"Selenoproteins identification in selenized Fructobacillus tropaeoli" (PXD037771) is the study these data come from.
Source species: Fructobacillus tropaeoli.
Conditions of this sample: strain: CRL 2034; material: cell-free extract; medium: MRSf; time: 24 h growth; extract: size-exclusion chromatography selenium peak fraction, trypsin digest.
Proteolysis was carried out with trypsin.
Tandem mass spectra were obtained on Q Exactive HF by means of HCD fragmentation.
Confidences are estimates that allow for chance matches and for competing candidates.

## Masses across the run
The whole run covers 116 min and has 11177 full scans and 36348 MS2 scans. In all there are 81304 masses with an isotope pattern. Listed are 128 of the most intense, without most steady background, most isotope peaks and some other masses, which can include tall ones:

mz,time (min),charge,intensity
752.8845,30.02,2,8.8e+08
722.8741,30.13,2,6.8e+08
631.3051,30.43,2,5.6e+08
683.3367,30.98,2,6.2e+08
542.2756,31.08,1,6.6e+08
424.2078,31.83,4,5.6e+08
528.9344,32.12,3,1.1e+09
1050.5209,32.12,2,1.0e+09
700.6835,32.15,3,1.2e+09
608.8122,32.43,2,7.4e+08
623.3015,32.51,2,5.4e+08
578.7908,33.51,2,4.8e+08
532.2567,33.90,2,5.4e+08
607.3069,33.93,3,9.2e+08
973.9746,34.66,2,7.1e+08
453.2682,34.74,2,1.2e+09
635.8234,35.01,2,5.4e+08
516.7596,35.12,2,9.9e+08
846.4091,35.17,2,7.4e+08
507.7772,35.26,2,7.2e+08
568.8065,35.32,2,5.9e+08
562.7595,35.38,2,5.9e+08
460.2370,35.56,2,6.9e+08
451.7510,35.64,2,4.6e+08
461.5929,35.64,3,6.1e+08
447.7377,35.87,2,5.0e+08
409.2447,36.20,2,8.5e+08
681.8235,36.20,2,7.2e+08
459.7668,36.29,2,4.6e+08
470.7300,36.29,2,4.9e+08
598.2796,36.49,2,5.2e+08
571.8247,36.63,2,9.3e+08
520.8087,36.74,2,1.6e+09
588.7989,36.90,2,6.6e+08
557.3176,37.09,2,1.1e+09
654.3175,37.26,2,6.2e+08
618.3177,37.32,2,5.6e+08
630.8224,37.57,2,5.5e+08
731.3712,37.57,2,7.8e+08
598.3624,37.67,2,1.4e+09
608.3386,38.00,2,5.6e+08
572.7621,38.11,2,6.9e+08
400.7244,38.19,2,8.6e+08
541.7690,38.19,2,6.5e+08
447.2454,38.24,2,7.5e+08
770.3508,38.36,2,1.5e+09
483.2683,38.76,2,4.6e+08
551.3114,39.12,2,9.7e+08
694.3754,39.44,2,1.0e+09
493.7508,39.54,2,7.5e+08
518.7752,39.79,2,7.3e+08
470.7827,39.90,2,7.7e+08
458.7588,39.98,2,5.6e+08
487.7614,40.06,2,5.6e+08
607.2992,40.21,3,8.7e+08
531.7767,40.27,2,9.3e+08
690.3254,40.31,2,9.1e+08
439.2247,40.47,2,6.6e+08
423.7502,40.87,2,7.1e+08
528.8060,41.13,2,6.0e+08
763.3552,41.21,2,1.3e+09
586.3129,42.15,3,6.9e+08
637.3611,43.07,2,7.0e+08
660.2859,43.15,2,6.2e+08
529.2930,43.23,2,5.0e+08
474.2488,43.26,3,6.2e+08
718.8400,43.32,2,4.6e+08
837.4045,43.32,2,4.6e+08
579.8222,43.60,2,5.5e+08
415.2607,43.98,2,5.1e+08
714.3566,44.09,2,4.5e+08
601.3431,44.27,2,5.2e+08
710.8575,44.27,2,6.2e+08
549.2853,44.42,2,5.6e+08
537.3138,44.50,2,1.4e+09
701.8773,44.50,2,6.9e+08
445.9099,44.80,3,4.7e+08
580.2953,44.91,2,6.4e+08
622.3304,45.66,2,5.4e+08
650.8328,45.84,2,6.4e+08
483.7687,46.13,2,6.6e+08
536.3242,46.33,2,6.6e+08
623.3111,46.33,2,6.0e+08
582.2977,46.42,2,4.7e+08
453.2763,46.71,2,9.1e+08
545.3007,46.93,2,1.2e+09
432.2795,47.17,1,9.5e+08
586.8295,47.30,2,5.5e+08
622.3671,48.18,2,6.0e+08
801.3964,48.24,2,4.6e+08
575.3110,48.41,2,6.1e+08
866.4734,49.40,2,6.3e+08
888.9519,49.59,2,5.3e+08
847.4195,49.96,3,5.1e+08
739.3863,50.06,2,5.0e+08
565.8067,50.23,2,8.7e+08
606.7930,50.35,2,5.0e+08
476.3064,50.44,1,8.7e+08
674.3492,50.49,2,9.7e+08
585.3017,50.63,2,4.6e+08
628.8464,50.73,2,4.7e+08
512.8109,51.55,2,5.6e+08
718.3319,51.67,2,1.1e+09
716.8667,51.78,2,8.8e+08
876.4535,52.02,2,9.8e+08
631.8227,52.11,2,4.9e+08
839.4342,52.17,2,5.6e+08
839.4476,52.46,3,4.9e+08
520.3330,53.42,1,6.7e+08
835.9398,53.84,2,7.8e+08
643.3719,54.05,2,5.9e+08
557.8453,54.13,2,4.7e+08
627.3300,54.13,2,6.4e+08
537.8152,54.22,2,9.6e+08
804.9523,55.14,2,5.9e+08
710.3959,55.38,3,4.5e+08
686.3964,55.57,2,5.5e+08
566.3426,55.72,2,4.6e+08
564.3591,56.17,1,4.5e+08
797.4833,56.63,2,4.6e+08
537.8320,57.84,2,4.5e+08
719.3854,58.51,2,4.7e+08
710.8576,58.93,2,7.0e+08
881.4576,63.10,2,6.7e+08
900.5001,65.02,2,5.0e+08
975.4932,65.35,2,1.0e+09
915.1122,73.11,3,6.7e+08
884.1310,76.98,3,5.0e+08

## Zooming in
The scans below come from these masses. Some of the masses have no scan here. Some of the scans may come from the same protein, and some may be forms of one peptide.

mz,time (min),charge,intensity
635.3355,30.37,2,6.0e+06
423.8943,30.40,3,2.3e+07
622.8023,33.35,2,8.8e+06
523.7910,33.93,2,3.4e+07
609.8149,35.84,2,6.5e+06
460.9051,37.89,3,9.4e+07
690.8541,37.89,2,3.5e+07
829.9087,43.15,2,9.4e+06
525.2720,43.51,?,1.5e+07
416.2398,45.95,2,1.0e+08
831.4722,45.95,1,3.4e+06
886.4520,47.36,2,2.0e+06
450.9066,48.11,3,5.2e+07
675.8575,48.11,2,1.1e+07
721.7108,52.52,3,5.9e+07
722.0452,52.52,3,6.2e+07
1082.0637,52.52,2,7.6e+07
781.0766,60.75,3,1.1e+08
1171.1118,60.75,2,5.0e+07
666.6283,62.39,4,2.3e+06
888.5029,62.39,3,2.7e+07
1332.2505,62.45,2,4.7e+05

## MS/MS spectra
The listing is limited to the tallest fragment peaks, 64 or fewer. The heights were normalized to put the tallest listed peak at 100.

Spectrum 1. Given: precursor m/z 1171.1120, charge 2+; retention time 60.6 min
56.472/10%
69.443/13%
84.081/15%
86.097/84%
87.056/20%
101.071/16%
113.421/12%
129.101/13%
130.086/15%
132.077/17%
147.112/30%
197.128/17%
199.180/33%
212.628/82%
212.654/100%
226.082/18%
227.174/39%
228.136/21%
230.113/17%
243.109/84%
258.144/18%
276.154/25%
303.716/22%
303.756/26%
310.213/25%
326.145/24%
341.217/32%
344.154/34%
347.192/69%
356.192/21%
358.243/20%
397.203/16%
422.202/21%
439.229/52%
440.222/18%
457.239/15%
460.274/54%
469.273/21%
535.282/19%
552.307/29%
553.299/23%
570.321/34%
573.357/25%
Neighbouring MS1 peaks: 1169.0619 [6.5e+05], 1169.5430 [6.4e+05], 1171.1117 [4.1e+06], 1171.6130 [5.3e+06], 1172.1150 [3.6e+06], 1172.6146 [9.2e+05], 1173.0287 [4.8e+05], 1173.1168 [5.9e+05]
Best candidate: LLNQTLAETLADPDSGEIIAEK (good)
Assigned peaks: immonium K-NH3 (84.081) | immonium L/I (86.097) | immonium N (87.056) | immonium Q (101.071) | y1-H2O (129.101) | y1-NH3 (130.086) | y1 (147.112) | a2 (199.180) | b2 (227.174) | QT internal (230.113) | NQ internal (243.109) | y2-H2O (258.144) | y2 (276.154) | NQT-H2O internal (326.145) | b3 (341.217) | NQT internal (344.154) | y3 (347.192) | LNQ internal (356.192) | LADP internal (397.203) | LNQT internal (457.239) | y4 (460.274) | b4 (469.273) | b5-H2O (552.307) | b5-NH3 (553.299) | b5 (570.321) | y5 (573.357)

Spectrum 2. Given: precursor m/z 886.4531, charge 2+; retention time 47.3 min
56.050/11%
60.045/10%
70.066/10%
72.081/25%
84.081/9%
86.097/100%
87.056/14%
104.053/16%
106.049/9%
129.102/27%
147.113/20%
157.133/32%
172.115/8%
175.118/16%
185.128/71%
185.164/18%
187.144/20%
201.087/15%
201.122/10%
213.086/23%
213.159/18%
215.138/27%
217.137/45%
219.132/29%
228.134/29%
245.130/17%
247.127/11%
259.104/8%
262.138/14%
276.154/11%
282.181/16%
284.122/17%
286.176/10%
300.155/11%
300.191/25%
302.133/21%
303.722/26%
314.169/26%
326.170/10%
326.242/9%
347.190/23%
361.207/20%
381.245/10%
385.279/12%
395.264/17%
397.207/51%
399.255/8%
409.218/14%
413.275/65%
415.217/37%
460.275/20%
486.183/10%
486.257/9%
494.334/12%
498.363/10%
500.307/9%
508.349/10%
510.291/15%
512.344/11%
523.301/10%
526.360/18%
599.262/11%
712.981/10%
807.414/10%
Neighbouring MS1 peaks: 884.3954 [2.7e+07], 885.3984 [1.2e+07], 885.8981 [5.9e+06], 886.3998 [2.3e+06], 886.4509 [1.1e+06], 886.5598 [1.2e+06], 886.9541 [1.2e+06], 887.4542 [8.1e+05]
Relative to scan 1, this peptide measures about 569.32 Da lighter. Shared peaks include that scan's y1, y2, y3 and y4.
Best candidate: LAETLADPDSGEIIAEK (good)
Assigned peaks: immonium S (60.045) | immonium P (70.066) | immonium K-NH3 (84.081) | immonium L/I (86.097) | y1-H2O (129.102) | y1 (147.113) | a2 (157.133) | b2 (185.128) | y2 (276.154) | ADP internal (284.122) | a3 (286.176) | LAD internal (300.155) | AET internal (302.133) | b3 (314.169) | y3 (347.190) | b4-H2O (397.207) | b4 (415.217) | y4 (460.275) | PDSGE internal (486.183) | b5-H2O (510.291) | PDSGEI internal (599.262)

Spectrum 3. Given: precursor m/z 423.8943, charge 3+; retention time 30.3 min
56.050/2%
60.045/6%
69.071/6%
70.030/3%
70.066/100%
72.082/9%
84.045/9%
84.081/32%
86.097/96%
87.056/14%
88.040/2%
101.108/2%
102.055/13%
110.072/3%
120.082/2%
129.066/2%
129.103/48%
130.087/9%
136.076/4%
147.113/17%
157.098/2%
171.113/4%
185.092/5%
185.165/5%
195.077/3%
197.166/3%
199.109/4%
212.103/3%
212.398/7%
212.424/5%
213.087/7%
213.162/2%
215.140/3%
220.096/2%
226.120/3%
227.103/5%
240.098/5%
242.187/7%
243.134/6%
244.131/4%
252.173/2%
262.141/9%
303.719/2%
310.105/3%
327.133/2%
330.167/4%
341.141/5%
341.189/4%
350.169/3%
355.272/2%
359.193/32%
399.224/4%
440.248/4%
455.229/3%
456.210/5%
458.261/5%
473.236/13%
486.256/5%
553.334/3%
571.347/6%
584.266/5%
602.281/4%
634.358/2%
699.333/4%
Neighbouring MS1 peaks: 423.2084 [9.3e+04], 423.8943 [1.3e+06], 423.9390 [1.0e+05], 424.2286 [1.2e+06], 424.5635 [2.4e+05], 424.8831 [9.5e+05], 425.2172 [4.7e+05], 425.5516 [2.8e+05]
Best candidate: IKIESPENPDK (firm)
Assigned peaks: immonium S (60.045) | immonium P (70.066) | immonium E-H2O (84.045) | immonium K-NH3 (84.081) | immonium L/I (86.097) | immonium N (87.056) | immonium D (88.040) | immonium K (101.108) | immonium E (102.055) | y1-H2O (129.103) | y1-NH3 (130.087) | y1 (147.113) | SP-CO internal (157.098) | SP internal (185.092) | PE-CO internal (199.109) | NP internal (212.103) | PD internal (213.087) | IE-CO internal (215.140) | PE internal (227.103) | b2 (242.187) | IE internal (243.134) | y2-H2O (244.131) | y2 (262.141) | NPD internal (327.133) | IES internal (330.167) | y6 2+ (350.169) | b3 (355.272) | y3 (359.193) | b7 2+ (399.224) | y4-H2O (455.229) | y4-NH3 (456.210) | KIES internal (458.261) | y4 (473.236) | b5-H2O (553.334) | b5 (571.347) | y5-H2O (584.266) | y5 (602.281) | y6 (699.333)

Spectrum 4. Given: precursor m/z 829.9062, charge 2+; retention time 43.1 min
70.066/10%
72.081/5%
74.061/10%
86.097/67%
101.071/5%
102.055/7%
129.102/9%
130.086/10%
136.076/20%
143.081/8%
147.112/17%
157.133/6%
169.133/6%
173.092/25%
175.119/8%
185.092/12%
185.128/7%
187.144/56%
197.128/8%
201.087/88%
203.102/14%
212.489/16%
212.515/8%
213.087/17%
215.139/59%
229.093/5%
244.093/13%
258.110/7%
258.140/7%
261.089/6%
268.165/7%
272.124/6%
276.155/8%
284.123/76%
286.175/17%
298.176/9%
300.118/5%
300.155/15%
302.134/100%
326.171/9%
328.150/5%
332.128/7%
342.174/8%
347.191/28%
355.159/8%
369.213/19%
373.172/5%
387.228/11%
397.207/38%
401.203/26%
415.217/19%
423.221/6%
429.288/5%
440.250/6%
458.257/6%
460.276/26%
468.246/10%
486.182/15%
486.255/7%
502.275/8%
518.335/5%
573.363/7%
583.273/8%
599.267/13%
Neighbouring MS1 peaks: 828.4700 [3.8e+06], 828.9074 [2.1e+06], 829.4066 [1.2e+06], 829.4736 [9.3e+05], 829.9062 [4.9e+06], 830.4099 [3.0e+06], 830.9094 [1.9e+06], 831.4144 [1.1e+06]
Against scan 2, this peptide measures about 113.09 Da lighter. Shared peaks include scan 2's y1, y2, y3 and y4.
Best candidate: AETLADPDSGEIIAEK (firm)
Assigned peaks: immonium P (70.066) | immonium T (74.061) | immonium L/I (86.097) | immonium E (102.055) | y1-H2O (129.102) | y1-NH3 (130.086) | y1 (147.112) | LA-CO internal (157.133) | a2 (173.092) | DP-CO internal (185.092) | LA internal (185.128) | TL-CO internal (187.144) | TL-H2O internal (197.128) | b2 (201.087) | DP internal (213.087) | TL internal (215.139) | TLA-H2O internal (268.165) | y2 (276.155) | b3-H2O (284.123) | TLA internal (286.175) | PDS internal (300.118) | LAD internal (300.155) | b3 (302.134) | y3 (347.191) | b4-H2O (397.207) | TLAD internal (401.203) | b4 (415.217) | a5 (458.257) | y4 (460.276) | b5-H2O (468.246) | PDSGE internal (486.182) | b5 (486.255) | y5 (573.363) | b6-H2O (583.273) | PDSGEI internal (599.267)

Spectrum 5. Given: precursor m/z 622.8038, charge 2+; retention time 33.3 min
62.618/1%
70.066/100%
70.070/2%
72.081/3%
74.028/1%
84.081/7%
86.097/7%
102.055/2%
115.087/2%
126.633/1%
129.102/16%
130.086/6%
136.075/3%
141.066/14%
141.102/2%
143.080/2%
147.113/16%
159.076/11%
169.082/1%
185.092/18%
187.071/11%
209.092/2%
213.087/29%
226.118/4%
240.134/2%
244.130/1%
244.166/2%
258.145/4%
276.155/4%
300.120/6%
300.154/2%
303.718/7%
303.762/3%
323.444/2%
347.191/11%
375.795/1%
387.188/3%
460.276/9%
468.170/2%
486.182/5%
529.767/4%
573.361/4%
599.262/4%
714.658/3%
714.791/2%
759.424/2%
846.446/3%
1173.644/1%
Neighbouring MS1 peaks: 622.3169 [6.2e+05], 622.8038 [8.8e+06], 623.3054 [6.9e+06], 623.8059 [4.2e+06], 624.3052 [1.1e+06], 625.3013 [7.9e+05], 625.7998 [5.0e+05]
Relative to scan 4, the neutral mass is about 414.20 Da lighter. The peaks in common include scan 4's y1, y2, y3, y4 and y5.
Best candidate: ADPDSGEIIAEK (firm)
Assigned peaks: immonium P (70.066) | immonium K-NH3 (84.081) | immonium L/I (86.097) | immonium E (102.055) | y1-H2O (129.102) | y1-NH3 (130.086) | y1 (147.113) | a2 (159.076) | DP-CO internal (185.092) | b2 (187.071) | DP internal (213.087) | y2-H2O (258.145) | y2 (276.155) | PDS internal (300.120) | GEI internal (300.154) | y3 (347.191) | SGEI internal (387.188) | y4 (460.276) | b5-H2O (468.170) | b5 (486.182) | y10 2+ (529.767) | y5 (573.361) | PDSGEI internal (599.262) | y7 (759.424)

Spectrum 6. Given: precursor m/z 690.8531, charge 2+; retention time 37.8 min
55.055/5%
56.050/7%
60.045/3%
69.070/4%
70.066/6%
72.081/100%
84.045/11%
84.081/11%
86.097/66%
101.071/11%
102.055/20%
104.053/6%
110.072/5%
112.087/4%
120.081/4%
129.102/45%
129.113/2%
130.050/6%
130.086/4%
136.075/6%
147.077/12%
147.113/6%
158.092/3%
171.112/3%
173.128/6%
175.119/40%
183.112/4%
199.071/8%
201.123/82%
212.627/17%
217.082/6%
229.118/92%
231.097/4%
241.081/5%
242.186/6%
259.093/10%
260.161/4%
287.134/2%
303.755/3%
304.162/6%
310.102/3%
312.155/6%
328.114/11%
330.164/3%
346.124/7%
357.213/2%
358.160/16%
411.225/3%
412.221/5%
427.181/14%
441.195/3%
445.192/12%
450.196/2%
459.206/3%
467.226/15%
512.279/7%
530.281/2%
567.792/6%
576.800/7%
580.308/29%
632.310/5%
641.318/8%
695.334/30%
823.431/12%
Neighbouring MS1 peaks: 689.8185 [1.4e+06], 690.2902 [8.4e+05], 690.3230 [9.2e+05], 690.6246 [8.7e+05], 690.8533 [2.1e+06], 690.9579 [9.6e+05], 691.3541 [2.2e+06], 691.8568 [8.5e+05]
Best candidate: VEESLKDIYER (firm)
Assigned peaks: immonium S (60.045) | immonium V (72.081) | immonium E-H2O (84.045) | immonium K-NH3 (84.081) | immonium L/I (86.097) | immonium E (102.055) | immonium R-NH3 (112.087) | immonium R (129.113) | immonium Y (136.075) | y1-NH3 (158.092) | y1 (175.119) | ES-H2O internal (199.071) | a2 (201.123) | ES internal (217.082) | b2 (229.118) | EE-CO internal (231.097) | EE-H2O internal (241.081) | LK internal (242.186) | EE internal (259.093) | y2-NH3 (287.134) | y2 (304.162) | EES-H2O internal (328.114) | a3 (330.164) | EES internal (346.124) | LKD internal (357.213) | b3 (358.160) | y6 2+ (412.221) | b4-H2O (427.181) | b4 (445.192) | y3-NH3 (450.196) | EESL internal (459.206) | y3 (467.226) | y8 2+ (512.279) | y9-H2O 2+ (567.792) | y9 2+ (576.800) | y4 (580.308) | y10-H2O 2+ (632.310) | y10 2+ (641.318) | y5 (695.334) | y6 (823.431)

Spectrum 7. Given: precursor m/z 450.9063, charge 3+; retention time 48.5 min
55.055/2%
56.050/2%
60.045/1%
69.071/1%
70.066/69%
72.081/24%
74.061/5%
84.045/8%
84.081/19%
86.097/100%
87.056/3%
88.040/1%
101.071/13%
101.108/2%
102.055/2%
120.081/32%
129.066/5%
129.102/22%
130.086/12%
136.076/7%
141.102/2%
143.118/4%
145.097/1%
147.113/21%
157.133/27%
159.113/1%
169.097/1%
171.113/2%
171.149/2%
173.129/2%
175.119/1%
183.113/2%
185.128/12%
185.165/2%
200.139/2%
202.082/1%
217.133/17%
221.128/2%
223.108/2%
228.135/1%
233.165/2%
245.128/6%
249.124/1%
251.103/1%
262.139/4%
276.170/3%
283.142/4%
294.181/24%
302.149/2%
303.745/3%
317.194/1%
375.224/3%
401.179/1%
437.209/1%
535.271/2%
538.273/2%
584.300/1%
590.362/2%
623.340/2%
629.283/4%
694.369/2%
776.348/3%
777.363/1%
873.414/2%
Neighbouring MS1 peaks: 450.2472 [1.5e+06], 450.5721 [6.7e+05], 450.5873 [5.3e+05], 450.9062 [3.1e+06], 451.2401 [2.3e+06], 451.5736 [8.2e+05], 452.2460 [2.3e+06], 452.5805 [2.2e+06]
Best candidate: LAPFLDREDFK (good)
Assigned peaks: immonium P (70.066) | y1 2+ (74.061) | immonium E-H2O (84.045) | immonium K-NH3 (84.081) | immonium L/I (86.097) | immonium D (88.040) | immonium K (101.108) | immonium E (102.055) | immonium F (120.081) | y1-H2O (129.102) | y1-NH3 (130.086) | AP-CO internal (141.102) | y1 (147.113) | a2 (157.133) | AP internal (169.097) | b2 (185.128) | PF-CO internal (217.133) | PF internal (245.128) | y2-H2O (276.170) | y2 (294.181) | DRE internal (401.179) | y8 2+ (535.271)

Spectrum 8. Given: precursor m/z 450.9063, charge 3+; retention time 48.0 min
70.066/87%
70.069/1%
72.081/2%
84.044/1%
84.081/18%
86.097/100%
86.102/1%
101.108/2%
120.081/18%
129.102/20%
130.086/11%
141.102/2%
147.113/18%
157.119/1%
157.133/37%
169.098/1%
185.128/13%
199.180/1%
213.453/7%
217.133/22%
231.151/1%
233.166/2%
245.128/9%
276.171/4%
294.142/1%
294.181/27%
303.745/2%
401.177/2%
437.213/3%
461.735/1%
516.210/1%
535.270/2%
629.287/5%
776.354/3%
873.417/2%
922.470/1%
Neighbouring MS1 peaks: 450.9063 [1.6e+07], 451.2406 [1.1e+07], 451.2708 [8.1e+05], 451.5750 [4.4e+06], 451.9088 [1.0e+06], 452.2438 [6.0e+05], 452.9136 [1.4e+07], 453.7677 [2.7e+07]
Same precursor as scan 7 and at about the same time. The peaks in common include scan 7's b2, y1, y2 and y8 2+.
Best candidate: LAPFLDREDFK (firm)
Assigned peaks: immonium P (70.066) | immonium E-H2O (84.044) | immonium K-NH3 (84.081) | immonium L/I (86.097) | immonium K (101.108) | immonium F (120.081) | y1-H2O (129.102) | y1-NH3 (130.086) | AP-CO internal (141.102) | y1 (147.113) | a2 (157.133) | AP internal (169.098) | b2 (185.128) | PF-CO internal (217.133) | PF internal (245.128) | y2-H2O (276.171) | y2 (294.181) | DRE internal (401.177) | y7 2+ (461.735) | y8 2+ (535.270) | y7 (922.470)

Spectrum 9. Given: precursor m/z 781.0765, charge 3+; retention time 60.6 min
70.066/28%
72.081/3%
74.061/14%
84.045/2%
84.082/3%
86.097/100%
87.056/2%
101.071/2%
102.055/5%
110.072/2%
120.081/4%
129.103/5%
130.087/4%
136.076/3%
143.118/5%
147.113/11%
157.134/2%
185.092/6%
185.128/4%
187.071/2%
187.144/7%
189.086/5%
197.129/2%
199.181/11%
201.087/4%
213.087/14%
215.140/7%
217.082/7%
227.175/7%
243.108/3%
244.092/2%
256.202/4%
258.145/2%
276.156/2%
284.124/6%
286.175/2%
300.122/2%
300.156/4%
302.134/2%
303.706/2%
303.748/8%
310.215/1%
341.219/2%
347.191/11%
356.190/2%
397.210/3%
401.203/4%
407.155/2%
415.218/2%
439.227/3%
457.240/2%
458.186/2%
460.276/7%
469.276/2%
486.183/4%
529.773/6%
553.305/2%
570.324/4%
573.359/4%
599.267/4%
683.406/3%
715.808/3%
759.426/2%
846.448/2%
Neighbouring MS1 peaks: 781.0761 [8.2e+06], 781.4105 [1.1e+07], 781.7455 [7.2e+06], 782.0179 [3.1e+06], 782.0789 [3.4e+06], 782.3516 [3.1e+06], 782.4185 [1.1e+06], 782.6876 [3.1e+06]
The same neutral mass as scan 1, at another charge and at about the same time. Recurring here: that scan's b3, b4, b5, y1, y2, y3, y4 and y5.
Best candidate: LLNQTLAETLADPDSGEIIAEK (firm)
Assigned peaks: immonium P (70.066) | y1 2+ (74.061) | immonium E-H2O (84.045) | immonium K-NH3 (84.082) | immonium L/I (86.097) | immonium N (87.056) | immonium Q (101.071) | immonium E (102.055) | y1-H2O (129.103) | y1-NH3 (130.087) | y1 (147.113) | LA-CO internal (157.134) | DP-CO internal (185.092) | LA internal (185.128) | AD internal (187.071) | TL-CO internal (187.144) | TL-H2O internal (197.129) | a2 (199.181) | AE internal (201.087) | DP internal (213.087) | TL internal (215.140) | b2 (227.175) | NQ internal (243.108) | y2-H2O (258.145) | y2 (276.156) | ADP internal (284.124) | TLA internal (286.175) | LAD internal (300.156) | AET internal (302.134) | b3 (341.219) | y3 (347.191) | LNQ internal (356.190) | LADP internal (397.210) | TLAD internal (401.203) | y8-NH3 2+ (415.218) | LNQT internal (457.240) | y4 (460.276) | b4 (469.276) | PDSGE internal (486.183) | y10 2+ (529.773) | b5-NH3 (553.305) | b5 (570.324) | y5 (573.359) | PDSGEI internal (599.267) | b6 (683.406) | y7 (759.426) | y8 (846.448)

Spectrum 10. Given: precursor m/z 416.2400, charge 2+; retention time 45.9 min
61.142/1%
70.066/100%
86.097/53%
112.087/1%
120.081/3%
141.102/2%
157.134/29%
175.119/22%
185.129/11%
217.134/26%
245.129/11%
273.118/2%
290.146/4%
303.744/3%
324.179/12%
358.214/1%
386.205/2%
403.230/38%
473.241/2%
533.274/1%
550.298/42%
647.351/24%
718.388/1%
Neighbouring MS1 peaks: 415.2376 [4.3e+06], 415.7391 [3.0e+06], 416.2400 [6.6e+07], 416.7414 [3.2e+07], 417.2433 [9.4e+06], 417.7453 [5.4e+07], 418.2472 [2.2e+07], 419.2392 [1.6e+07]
Best candidate: LAPFLDR (firm)
Assigned peaks: immonium P (70.066) | immonium L/I (86.097) | immonium R-NH3 (112.087) | immonium F (120.081) | a2 (157.134) | y1 (175.119) | b2 (185.129) | PF-CO internal (217.134) | PF internal (245.129) | y2-NH3 (273.118) | y2 (290.146) | y5 2+ (324.179) | PFL internal (358.214) | y3-NH3 (386.205) | y3 (403.230) | PFLD internal (473.241) | y4-NH3 (533.274) | y4 (550.298) | y5 (647.351) | y6 (718.388)

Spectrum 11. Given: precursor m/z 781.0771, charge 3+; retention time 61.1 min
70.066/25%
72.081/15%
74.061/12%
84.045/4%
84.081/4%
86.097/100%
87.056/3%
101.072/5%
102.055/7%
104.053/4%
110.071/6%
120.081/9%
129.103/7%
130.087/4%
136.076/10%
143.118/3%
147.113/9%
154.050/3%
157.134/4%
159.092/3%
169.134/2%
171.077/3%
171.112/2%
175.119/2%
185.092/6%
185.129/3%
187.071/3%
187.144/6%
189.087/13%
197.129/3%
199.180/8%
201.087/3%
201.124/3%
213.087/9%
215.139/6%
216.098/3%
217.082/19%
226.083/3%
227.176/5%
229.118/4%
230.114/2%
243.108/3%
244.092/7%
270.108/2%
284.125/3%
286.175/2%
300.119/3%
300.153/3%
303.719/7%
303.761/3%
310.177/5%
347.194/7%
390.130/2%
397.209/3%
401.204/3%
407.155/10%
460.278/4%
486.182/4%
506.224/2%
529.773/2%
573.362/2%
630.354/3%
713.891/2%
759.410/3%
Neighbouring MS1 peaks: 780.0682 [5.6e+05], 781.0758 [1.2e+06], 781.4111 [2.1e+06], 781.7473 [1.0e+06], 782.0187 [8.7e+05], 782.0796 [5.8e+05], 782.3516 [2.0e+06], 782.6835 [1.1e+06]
The same neutral mass as scan 1, in a different charge state and at about the same time. Recurring here: scan 1's b2, y1, y3, y4 and y5.
Best candidate: LLNQTLAETLADPDSGEIIAEK (good)
Assigned peaks: immonium P (70.066) | y1 2+ (74.061) | immonium E-H2O (84.045) | immonium K-NH3 (84.081) | immonium L/I (86.097) | immonium N (87.056) | immonium Q (101.072) | immonium E (102.055) | y1-H2O (129.103) | y1-NH3 (130.087) | y1 (147.113) | LA-CO internal (157.134) | DP-CO internal (185.092) | LA internal (185.129) | AD internal (187.071) | TL-CO internal (187.144) | TL-H2O internal (197.129) | a2 (199.180) | AE internal (201.087) | DP internal (213.087) | TL internal (215.139) | b2 (227.176) | QT internal (230.114) | NQ internal (243.108) | ADP internal (284.125) | TLA internal (286.175) | PDS internal (300.119) | LAD internal (300.153) | y3 (347.194) | LADP internal (397.209) | TLAD internal (401.204) | y4 (460.278) | PDSGE internal (486.182) | y10 2+ (529.773) | y5 (573.362)

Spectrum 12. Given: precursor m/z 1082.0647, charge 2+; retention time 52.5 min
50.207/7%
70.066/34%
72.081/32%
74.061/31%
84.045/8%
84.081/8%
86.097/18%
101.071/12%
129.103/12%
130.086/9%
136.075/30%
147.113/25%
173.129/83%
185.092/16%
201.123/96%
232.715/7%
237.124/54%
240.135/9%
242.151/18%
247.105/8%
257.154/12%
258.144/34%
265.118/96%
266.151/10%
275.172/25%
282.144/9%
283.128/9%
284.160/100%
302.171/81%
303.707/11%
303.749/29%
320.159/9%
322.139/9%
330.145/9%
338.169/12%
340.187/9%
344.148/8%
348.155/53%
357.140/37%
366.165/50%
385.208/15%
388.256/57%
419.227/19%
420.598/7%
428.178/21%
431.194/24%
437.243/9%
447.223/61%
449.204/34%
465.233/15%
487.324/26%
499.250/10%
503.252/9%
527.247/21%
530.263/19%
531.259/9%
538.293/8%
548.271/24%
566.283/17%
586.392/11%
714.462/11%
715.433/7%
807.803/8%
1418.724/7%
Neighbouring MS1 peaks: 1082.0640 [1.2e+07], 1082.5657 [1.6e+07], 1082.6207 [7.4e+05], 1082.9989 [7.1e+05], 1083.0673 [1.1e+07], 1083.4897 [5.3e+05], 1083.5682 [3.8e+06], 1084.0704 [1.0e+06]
Best candidate: TVTYTPSGDAVLQDEVVLQK (firm)
Assigned peaks: immonium P (70.066) | immonium V (72.081) | a1 (74.061) | immonium E-H2O (84.045) | immonium K-NH3 (84.081) | immonium L/I (86.097) | immonium Q (101.071) | y1-H2O (129.103) | y1-NH3 (130.086) | immonium Y (136.075) | y1 (147.113) | a2 (173.129) | PS internal (185.092) | b2 (201.123) | TY-CO internal (237.124) | LQ internal (242.151) | y2-NH3 (258.144) | TY internal (265.118) | y2 (275.172) | b3-H2O (284.160) | b3 (302.171) | DEV internal (344.148) | TYT-H2O internal (348.155) | PSGD internal (357.140) | TYT internal (366.165) | y3 (388.256) | PSGDA internal (428.178) | a4 (437.243) | b4-H2O (447.223) | YTPS internal (449.204) | b4 (465.233) | y4 (487.324) | PSGDAV internal (527.247) | b5-H2O (548.271) | b5 (566.283) | y5 (586.392) | y6 (715.433)

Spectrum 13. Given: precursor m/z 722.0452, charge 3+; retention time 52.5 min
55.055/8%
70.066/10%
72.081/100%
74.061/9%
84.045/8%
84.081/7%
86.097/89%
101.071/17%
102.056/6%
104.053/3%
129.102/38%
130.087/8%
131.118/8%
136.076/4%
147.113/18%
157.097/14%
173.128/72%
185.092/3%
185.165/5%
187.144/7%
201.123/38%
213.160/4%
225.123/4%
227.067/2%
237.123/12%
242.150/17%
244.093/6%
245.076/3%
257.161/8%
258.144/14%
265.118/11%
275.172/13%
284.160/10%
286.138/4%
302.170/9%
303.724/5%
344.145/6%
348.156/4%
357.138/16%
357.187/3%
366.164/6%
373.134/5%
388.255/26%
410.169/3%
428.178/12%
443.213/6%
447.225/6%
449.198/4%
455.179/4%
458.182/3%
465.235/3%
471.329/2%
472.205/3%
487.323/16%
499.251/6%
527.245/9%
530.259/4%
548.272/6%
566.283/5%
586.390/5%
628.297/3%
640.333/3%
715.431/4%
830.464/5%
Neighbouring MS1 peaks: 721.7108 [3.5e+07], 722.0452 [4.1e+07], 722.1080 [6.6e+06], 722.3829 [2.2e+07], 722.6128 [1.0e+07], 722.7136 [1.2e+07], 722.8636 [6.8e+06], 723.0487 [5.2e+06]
Best candidate: TVTYTPSGDAVLQDEVVLQK at M+1 (firm)
Assigned peaks: immonium P (70.066) | immonium V (72.081) | y1 2+ (74.061) | immonium E-H2O (84.045) | immonium K-NH3 (84.081) | immonium L/I (86.097) | immonium Q (101.071) | immonium E (102.056) | y1-H2O (129.102) | y1-NH3 (130.087) | immonium Y (136.076) | y1 (147.113) | PS-CO internal (157.097) | a2 (173.128) | PS internal (185.092) | VL-CO internal (185.165) | b2 (201.123) | VL internal (213.160) | DE-H2O internal (227.067) | TY-CO internal (237.123) | LQ internal (242.150) | QD internal (244.093) | DE internal (245.076) | y2-H2O (257.161) | y2-NH3 (258.144) | TY internal (265.118) | y2 (275.172) | b3-H2O (284.160) | TPS internal (286.138) | b3 (302.170) | DEV internal (344.145) | TYT-H2O internal (348.156) | PSGD internal (357.138) | TYT internal (366.164) | QDE internal (373.134) | y3 (388.255) | PSGDA internal (428.178) | DEVV internal (443.213) | b4-H2O (447.225) | b4 (465.235) | QDEV internal (472.205) | y4 (487.323) | PSGDAV internal (527.245) | b5-H2O (548.272) | b5 (566.283) | y5 (586.390) | y6 (715.431) | y7 (830.464)

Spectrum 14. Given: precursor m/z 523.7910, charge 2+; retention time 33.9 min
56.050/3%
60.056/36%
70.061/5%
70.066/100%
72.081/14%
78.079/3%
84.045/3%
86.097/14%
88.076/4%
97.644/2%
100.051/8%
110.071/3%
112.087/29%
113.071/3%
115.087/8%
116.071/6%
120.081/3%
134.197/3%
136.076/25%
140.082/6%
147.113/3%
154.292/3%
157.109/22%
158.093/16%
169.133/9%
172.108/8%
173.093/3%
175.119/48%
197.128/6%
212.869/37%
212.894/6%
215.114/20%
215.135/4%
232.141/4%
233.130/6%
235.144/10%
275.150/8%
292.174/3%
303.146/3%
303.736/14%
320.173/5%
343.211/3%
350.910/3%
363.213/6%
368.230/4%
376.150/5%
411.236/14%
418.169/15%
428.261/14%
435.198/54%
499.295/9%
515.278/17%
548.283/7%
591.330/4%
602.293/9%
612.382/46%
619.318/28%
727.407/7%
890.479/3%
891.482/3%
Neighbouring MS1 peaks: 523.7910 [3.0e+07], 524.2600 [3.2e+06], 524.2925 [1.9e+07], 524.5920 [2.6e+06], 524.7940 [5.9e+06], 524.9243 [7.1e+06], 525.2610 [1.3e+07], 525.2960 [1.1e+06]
Best candidate: RYDLAPVGR (firm)
Assigned peaks: immonium P (70.066) | immonium V (72.081) | immonium L/I (86.097) | immonium R-NH3 (112.087) | immonium Y (136.076) | y1-H2O (157.109) | y1-NH3 (158.093) | PV-CO internal (169.133) | y1 (175.119) | PV internal (197.128) | y2-NH3 (215.114) | y2 (232.141) | a2 (292.174) | b2-NH3 (303.146) | b2 (320.173) | y4-NH3 (411.236) | b3-NH3 (418.169) | y4 (428.261) | b3 (435.198) | y5 (499.295) | p-NH3 2+ (515.278) | b4 (548.283) | b5-NH3 (602.293) | y6 (612.382) | b5 (619.318) | y7 (727.407) | y8 (890.479) | y8 M+1 (891.482)

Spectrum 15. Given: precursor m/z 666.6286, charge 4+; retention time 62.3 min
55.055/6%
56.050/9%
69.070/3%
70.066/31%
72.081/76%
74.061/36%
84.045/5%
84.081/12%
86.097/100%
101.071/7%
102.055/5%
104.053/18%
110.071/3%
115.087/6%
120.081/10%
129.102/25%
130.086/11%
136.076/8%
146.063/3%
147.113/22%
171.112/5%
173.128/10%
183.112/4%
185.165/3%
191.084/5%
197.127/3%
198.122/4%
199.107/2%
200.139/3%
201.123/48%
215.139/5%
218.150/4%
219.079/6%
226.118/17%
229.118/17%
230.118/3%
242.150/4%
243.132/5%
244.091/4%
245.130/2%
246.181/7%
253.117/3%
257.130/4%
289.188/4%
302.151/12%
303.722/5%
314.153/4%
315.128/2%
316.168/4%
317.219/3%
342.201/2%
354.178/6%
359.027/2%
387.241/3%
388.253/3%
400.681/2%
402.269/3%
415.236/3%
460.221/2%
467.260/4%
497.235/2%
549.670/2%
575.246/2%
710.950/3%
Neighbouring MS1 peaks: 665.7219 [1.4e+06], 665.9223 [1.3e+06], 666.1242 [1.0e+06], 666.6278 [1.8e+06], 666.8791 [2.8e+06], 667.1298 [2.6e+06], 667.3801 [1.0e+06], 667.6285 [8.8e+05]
Best candidate: MSIQDAATVTPQQLINIRPVVAAVK (good)
Assigned peaks: immonium P (70.066) | immonium V (72.081) | y1 2+ (74.061) | immonium Q-NH3 (84.045) | immonium K-NH3 (84.081) | immonium L/I (86.097) | immonium Q (101.071) | immonium M (104.053) | y1-H2O (129.102) | y1-NH3 (130.086) | y1 (147.113) | VA internal (171.112) | SI-CO internal (173.128) | SI-H2O internal (183.112) | a2 (191.084) | PV internal (197.127) | PQ-CO internal (198.122) | TP internal (199.107) | SI internal (201.123) | b2 (219.079) | PQ internal (226.118) | IQ internal (242.150) | QD internal (244.091) | y2 (246.181) | b3-H2O (314.153) | QDA internal (315.128) | y3 (317.219) | PQQ internal (354.178) | y4 (388.253) | b4 (460.221) | PQQL internal (467.260) | b5 (575.246) | y13 2+ (710.950)

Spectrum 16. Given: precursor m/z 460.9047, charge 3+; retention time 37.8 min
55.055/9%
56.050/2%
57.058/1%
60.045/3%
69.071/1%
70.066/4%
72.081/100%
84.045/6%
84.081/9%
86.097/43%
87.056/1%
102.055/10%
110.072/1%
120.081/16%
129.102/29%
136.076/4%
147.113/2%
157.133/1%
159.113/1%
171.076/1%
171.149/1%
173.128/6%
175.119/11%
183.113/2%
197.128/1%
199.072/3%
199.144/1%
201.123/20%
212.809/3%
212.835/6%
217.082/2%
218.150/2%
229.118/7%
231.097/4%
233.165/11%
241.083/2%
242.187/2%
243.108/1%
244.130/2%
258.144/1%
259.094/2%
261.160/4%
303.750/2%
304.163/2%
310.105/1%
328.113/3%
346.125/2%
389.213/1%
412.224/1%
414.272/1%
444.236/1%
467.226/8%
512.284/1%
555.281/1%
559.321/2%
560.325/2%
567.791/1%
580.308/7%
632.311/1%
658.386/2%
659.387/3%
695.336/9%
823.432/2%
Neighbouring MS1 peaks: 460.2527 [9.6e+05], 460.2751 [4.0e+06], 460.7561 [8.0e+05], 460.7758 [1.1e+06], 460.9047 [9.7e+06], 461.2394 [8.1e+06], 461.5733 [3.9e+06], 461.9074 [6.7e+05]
Same neutral mass as scan 6, at another charge and at about the same time. Recurring here: scan 6's b2, y1, y2, y3, y4, y5, y6 and y6 2+.
Best candidate: VEESLKDIYER (firm)
Assigned peaks: immonium S (60.045) | immonium V (72.081) | immonium E-H2O (84.045) | immonium K-NH3 (84.081) | immonium L/I (86.097) | immonium E (102.055) | immonium Y (136.076) | y1 (175.119) | ES-H2O internal (199.072) | a2 (201.123) | ES internal (217.082) | b2 (229.118) | EE-CO internal (231.097) | EE-H2O internal (241.083) | LK internal (242.187) | KD internal (244.130) | EE internal (259.094) | y2 (304.163) | EES-H2O internal (328.113) | EES internal (346.125) | y6 2+ (412.224) | y3 (467.226) | y9-H2O 2+ (567.791) | y4 (580.308) | y10-H2O 2+ (632.311) | y5 (695.336) | y6 (823.432)

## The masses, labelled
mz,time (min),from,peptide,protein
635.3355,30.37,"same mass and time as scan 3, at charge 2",IKIESPENPDK,rpoB
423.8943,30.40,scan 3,IKIESPENPDK,rpoB
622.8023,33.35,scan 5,ADPDSGEIIAEK,rpoB
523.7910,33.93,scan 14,RYDLAPVGR,rpoB
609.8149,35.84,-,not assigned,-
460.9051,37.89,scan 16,VEESLKDIYER,rpoB
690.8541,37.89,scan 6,VEESLKDIYER,rpoB
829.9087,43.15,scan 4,AETLADPDSGEIIAEK,rpoB
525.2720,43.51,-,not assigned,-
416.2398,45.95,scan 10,LAPFLDR,rpoB
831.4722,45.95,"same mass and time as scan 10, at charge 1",LAPFLDR,rpoB
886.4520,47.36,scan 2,LAETLADPDSGEIIAEK,rpoB
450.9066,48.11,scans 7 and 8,LAPFLDREDFK,rpoB
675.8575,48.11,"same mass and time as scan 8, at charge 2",LAPFLDREDFK,rpoB
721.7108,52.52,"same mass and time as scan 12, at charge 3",TVTYTPSGDAVLQDEVVLQK,rpoB
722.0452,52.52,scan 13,TVTYTPSGDAVLQDEVVLQK at M+1,rpoB
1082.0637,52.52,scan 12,TVTYTPSGDAVLQDEVVLQK,rpoB
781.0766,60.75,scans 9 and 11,LLNQTLAETLADPDSGEIIAEK,rpoB
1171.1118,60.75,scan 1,LLNQTLAETLADPDSGEIIAEK,rpoB
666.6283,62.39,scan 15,MSIQDAATVTPQQLINIRPVVAAVK,rpoB
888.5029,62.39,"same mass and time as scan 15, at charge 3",MSIQDAATVTPQQLINIRPVVAAVK,rpoB
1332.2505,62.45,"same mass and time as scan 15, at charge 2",MSIQDAATVTPQQLINIRPVVAAVK,rpoB

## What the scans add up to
- Scans 1, 2, 3, 4, 5, 6, 7, 8, 9, 10, 11, 12, 13, 14, 15 and 16: 11 peptides of DNA-directed RNA polymerase subunit beta (rpoB, A0A3F3HHE0). These scans cover residues 235-245, 270-278, 291-312, 324-365 and 441-465 of its 1205 residues.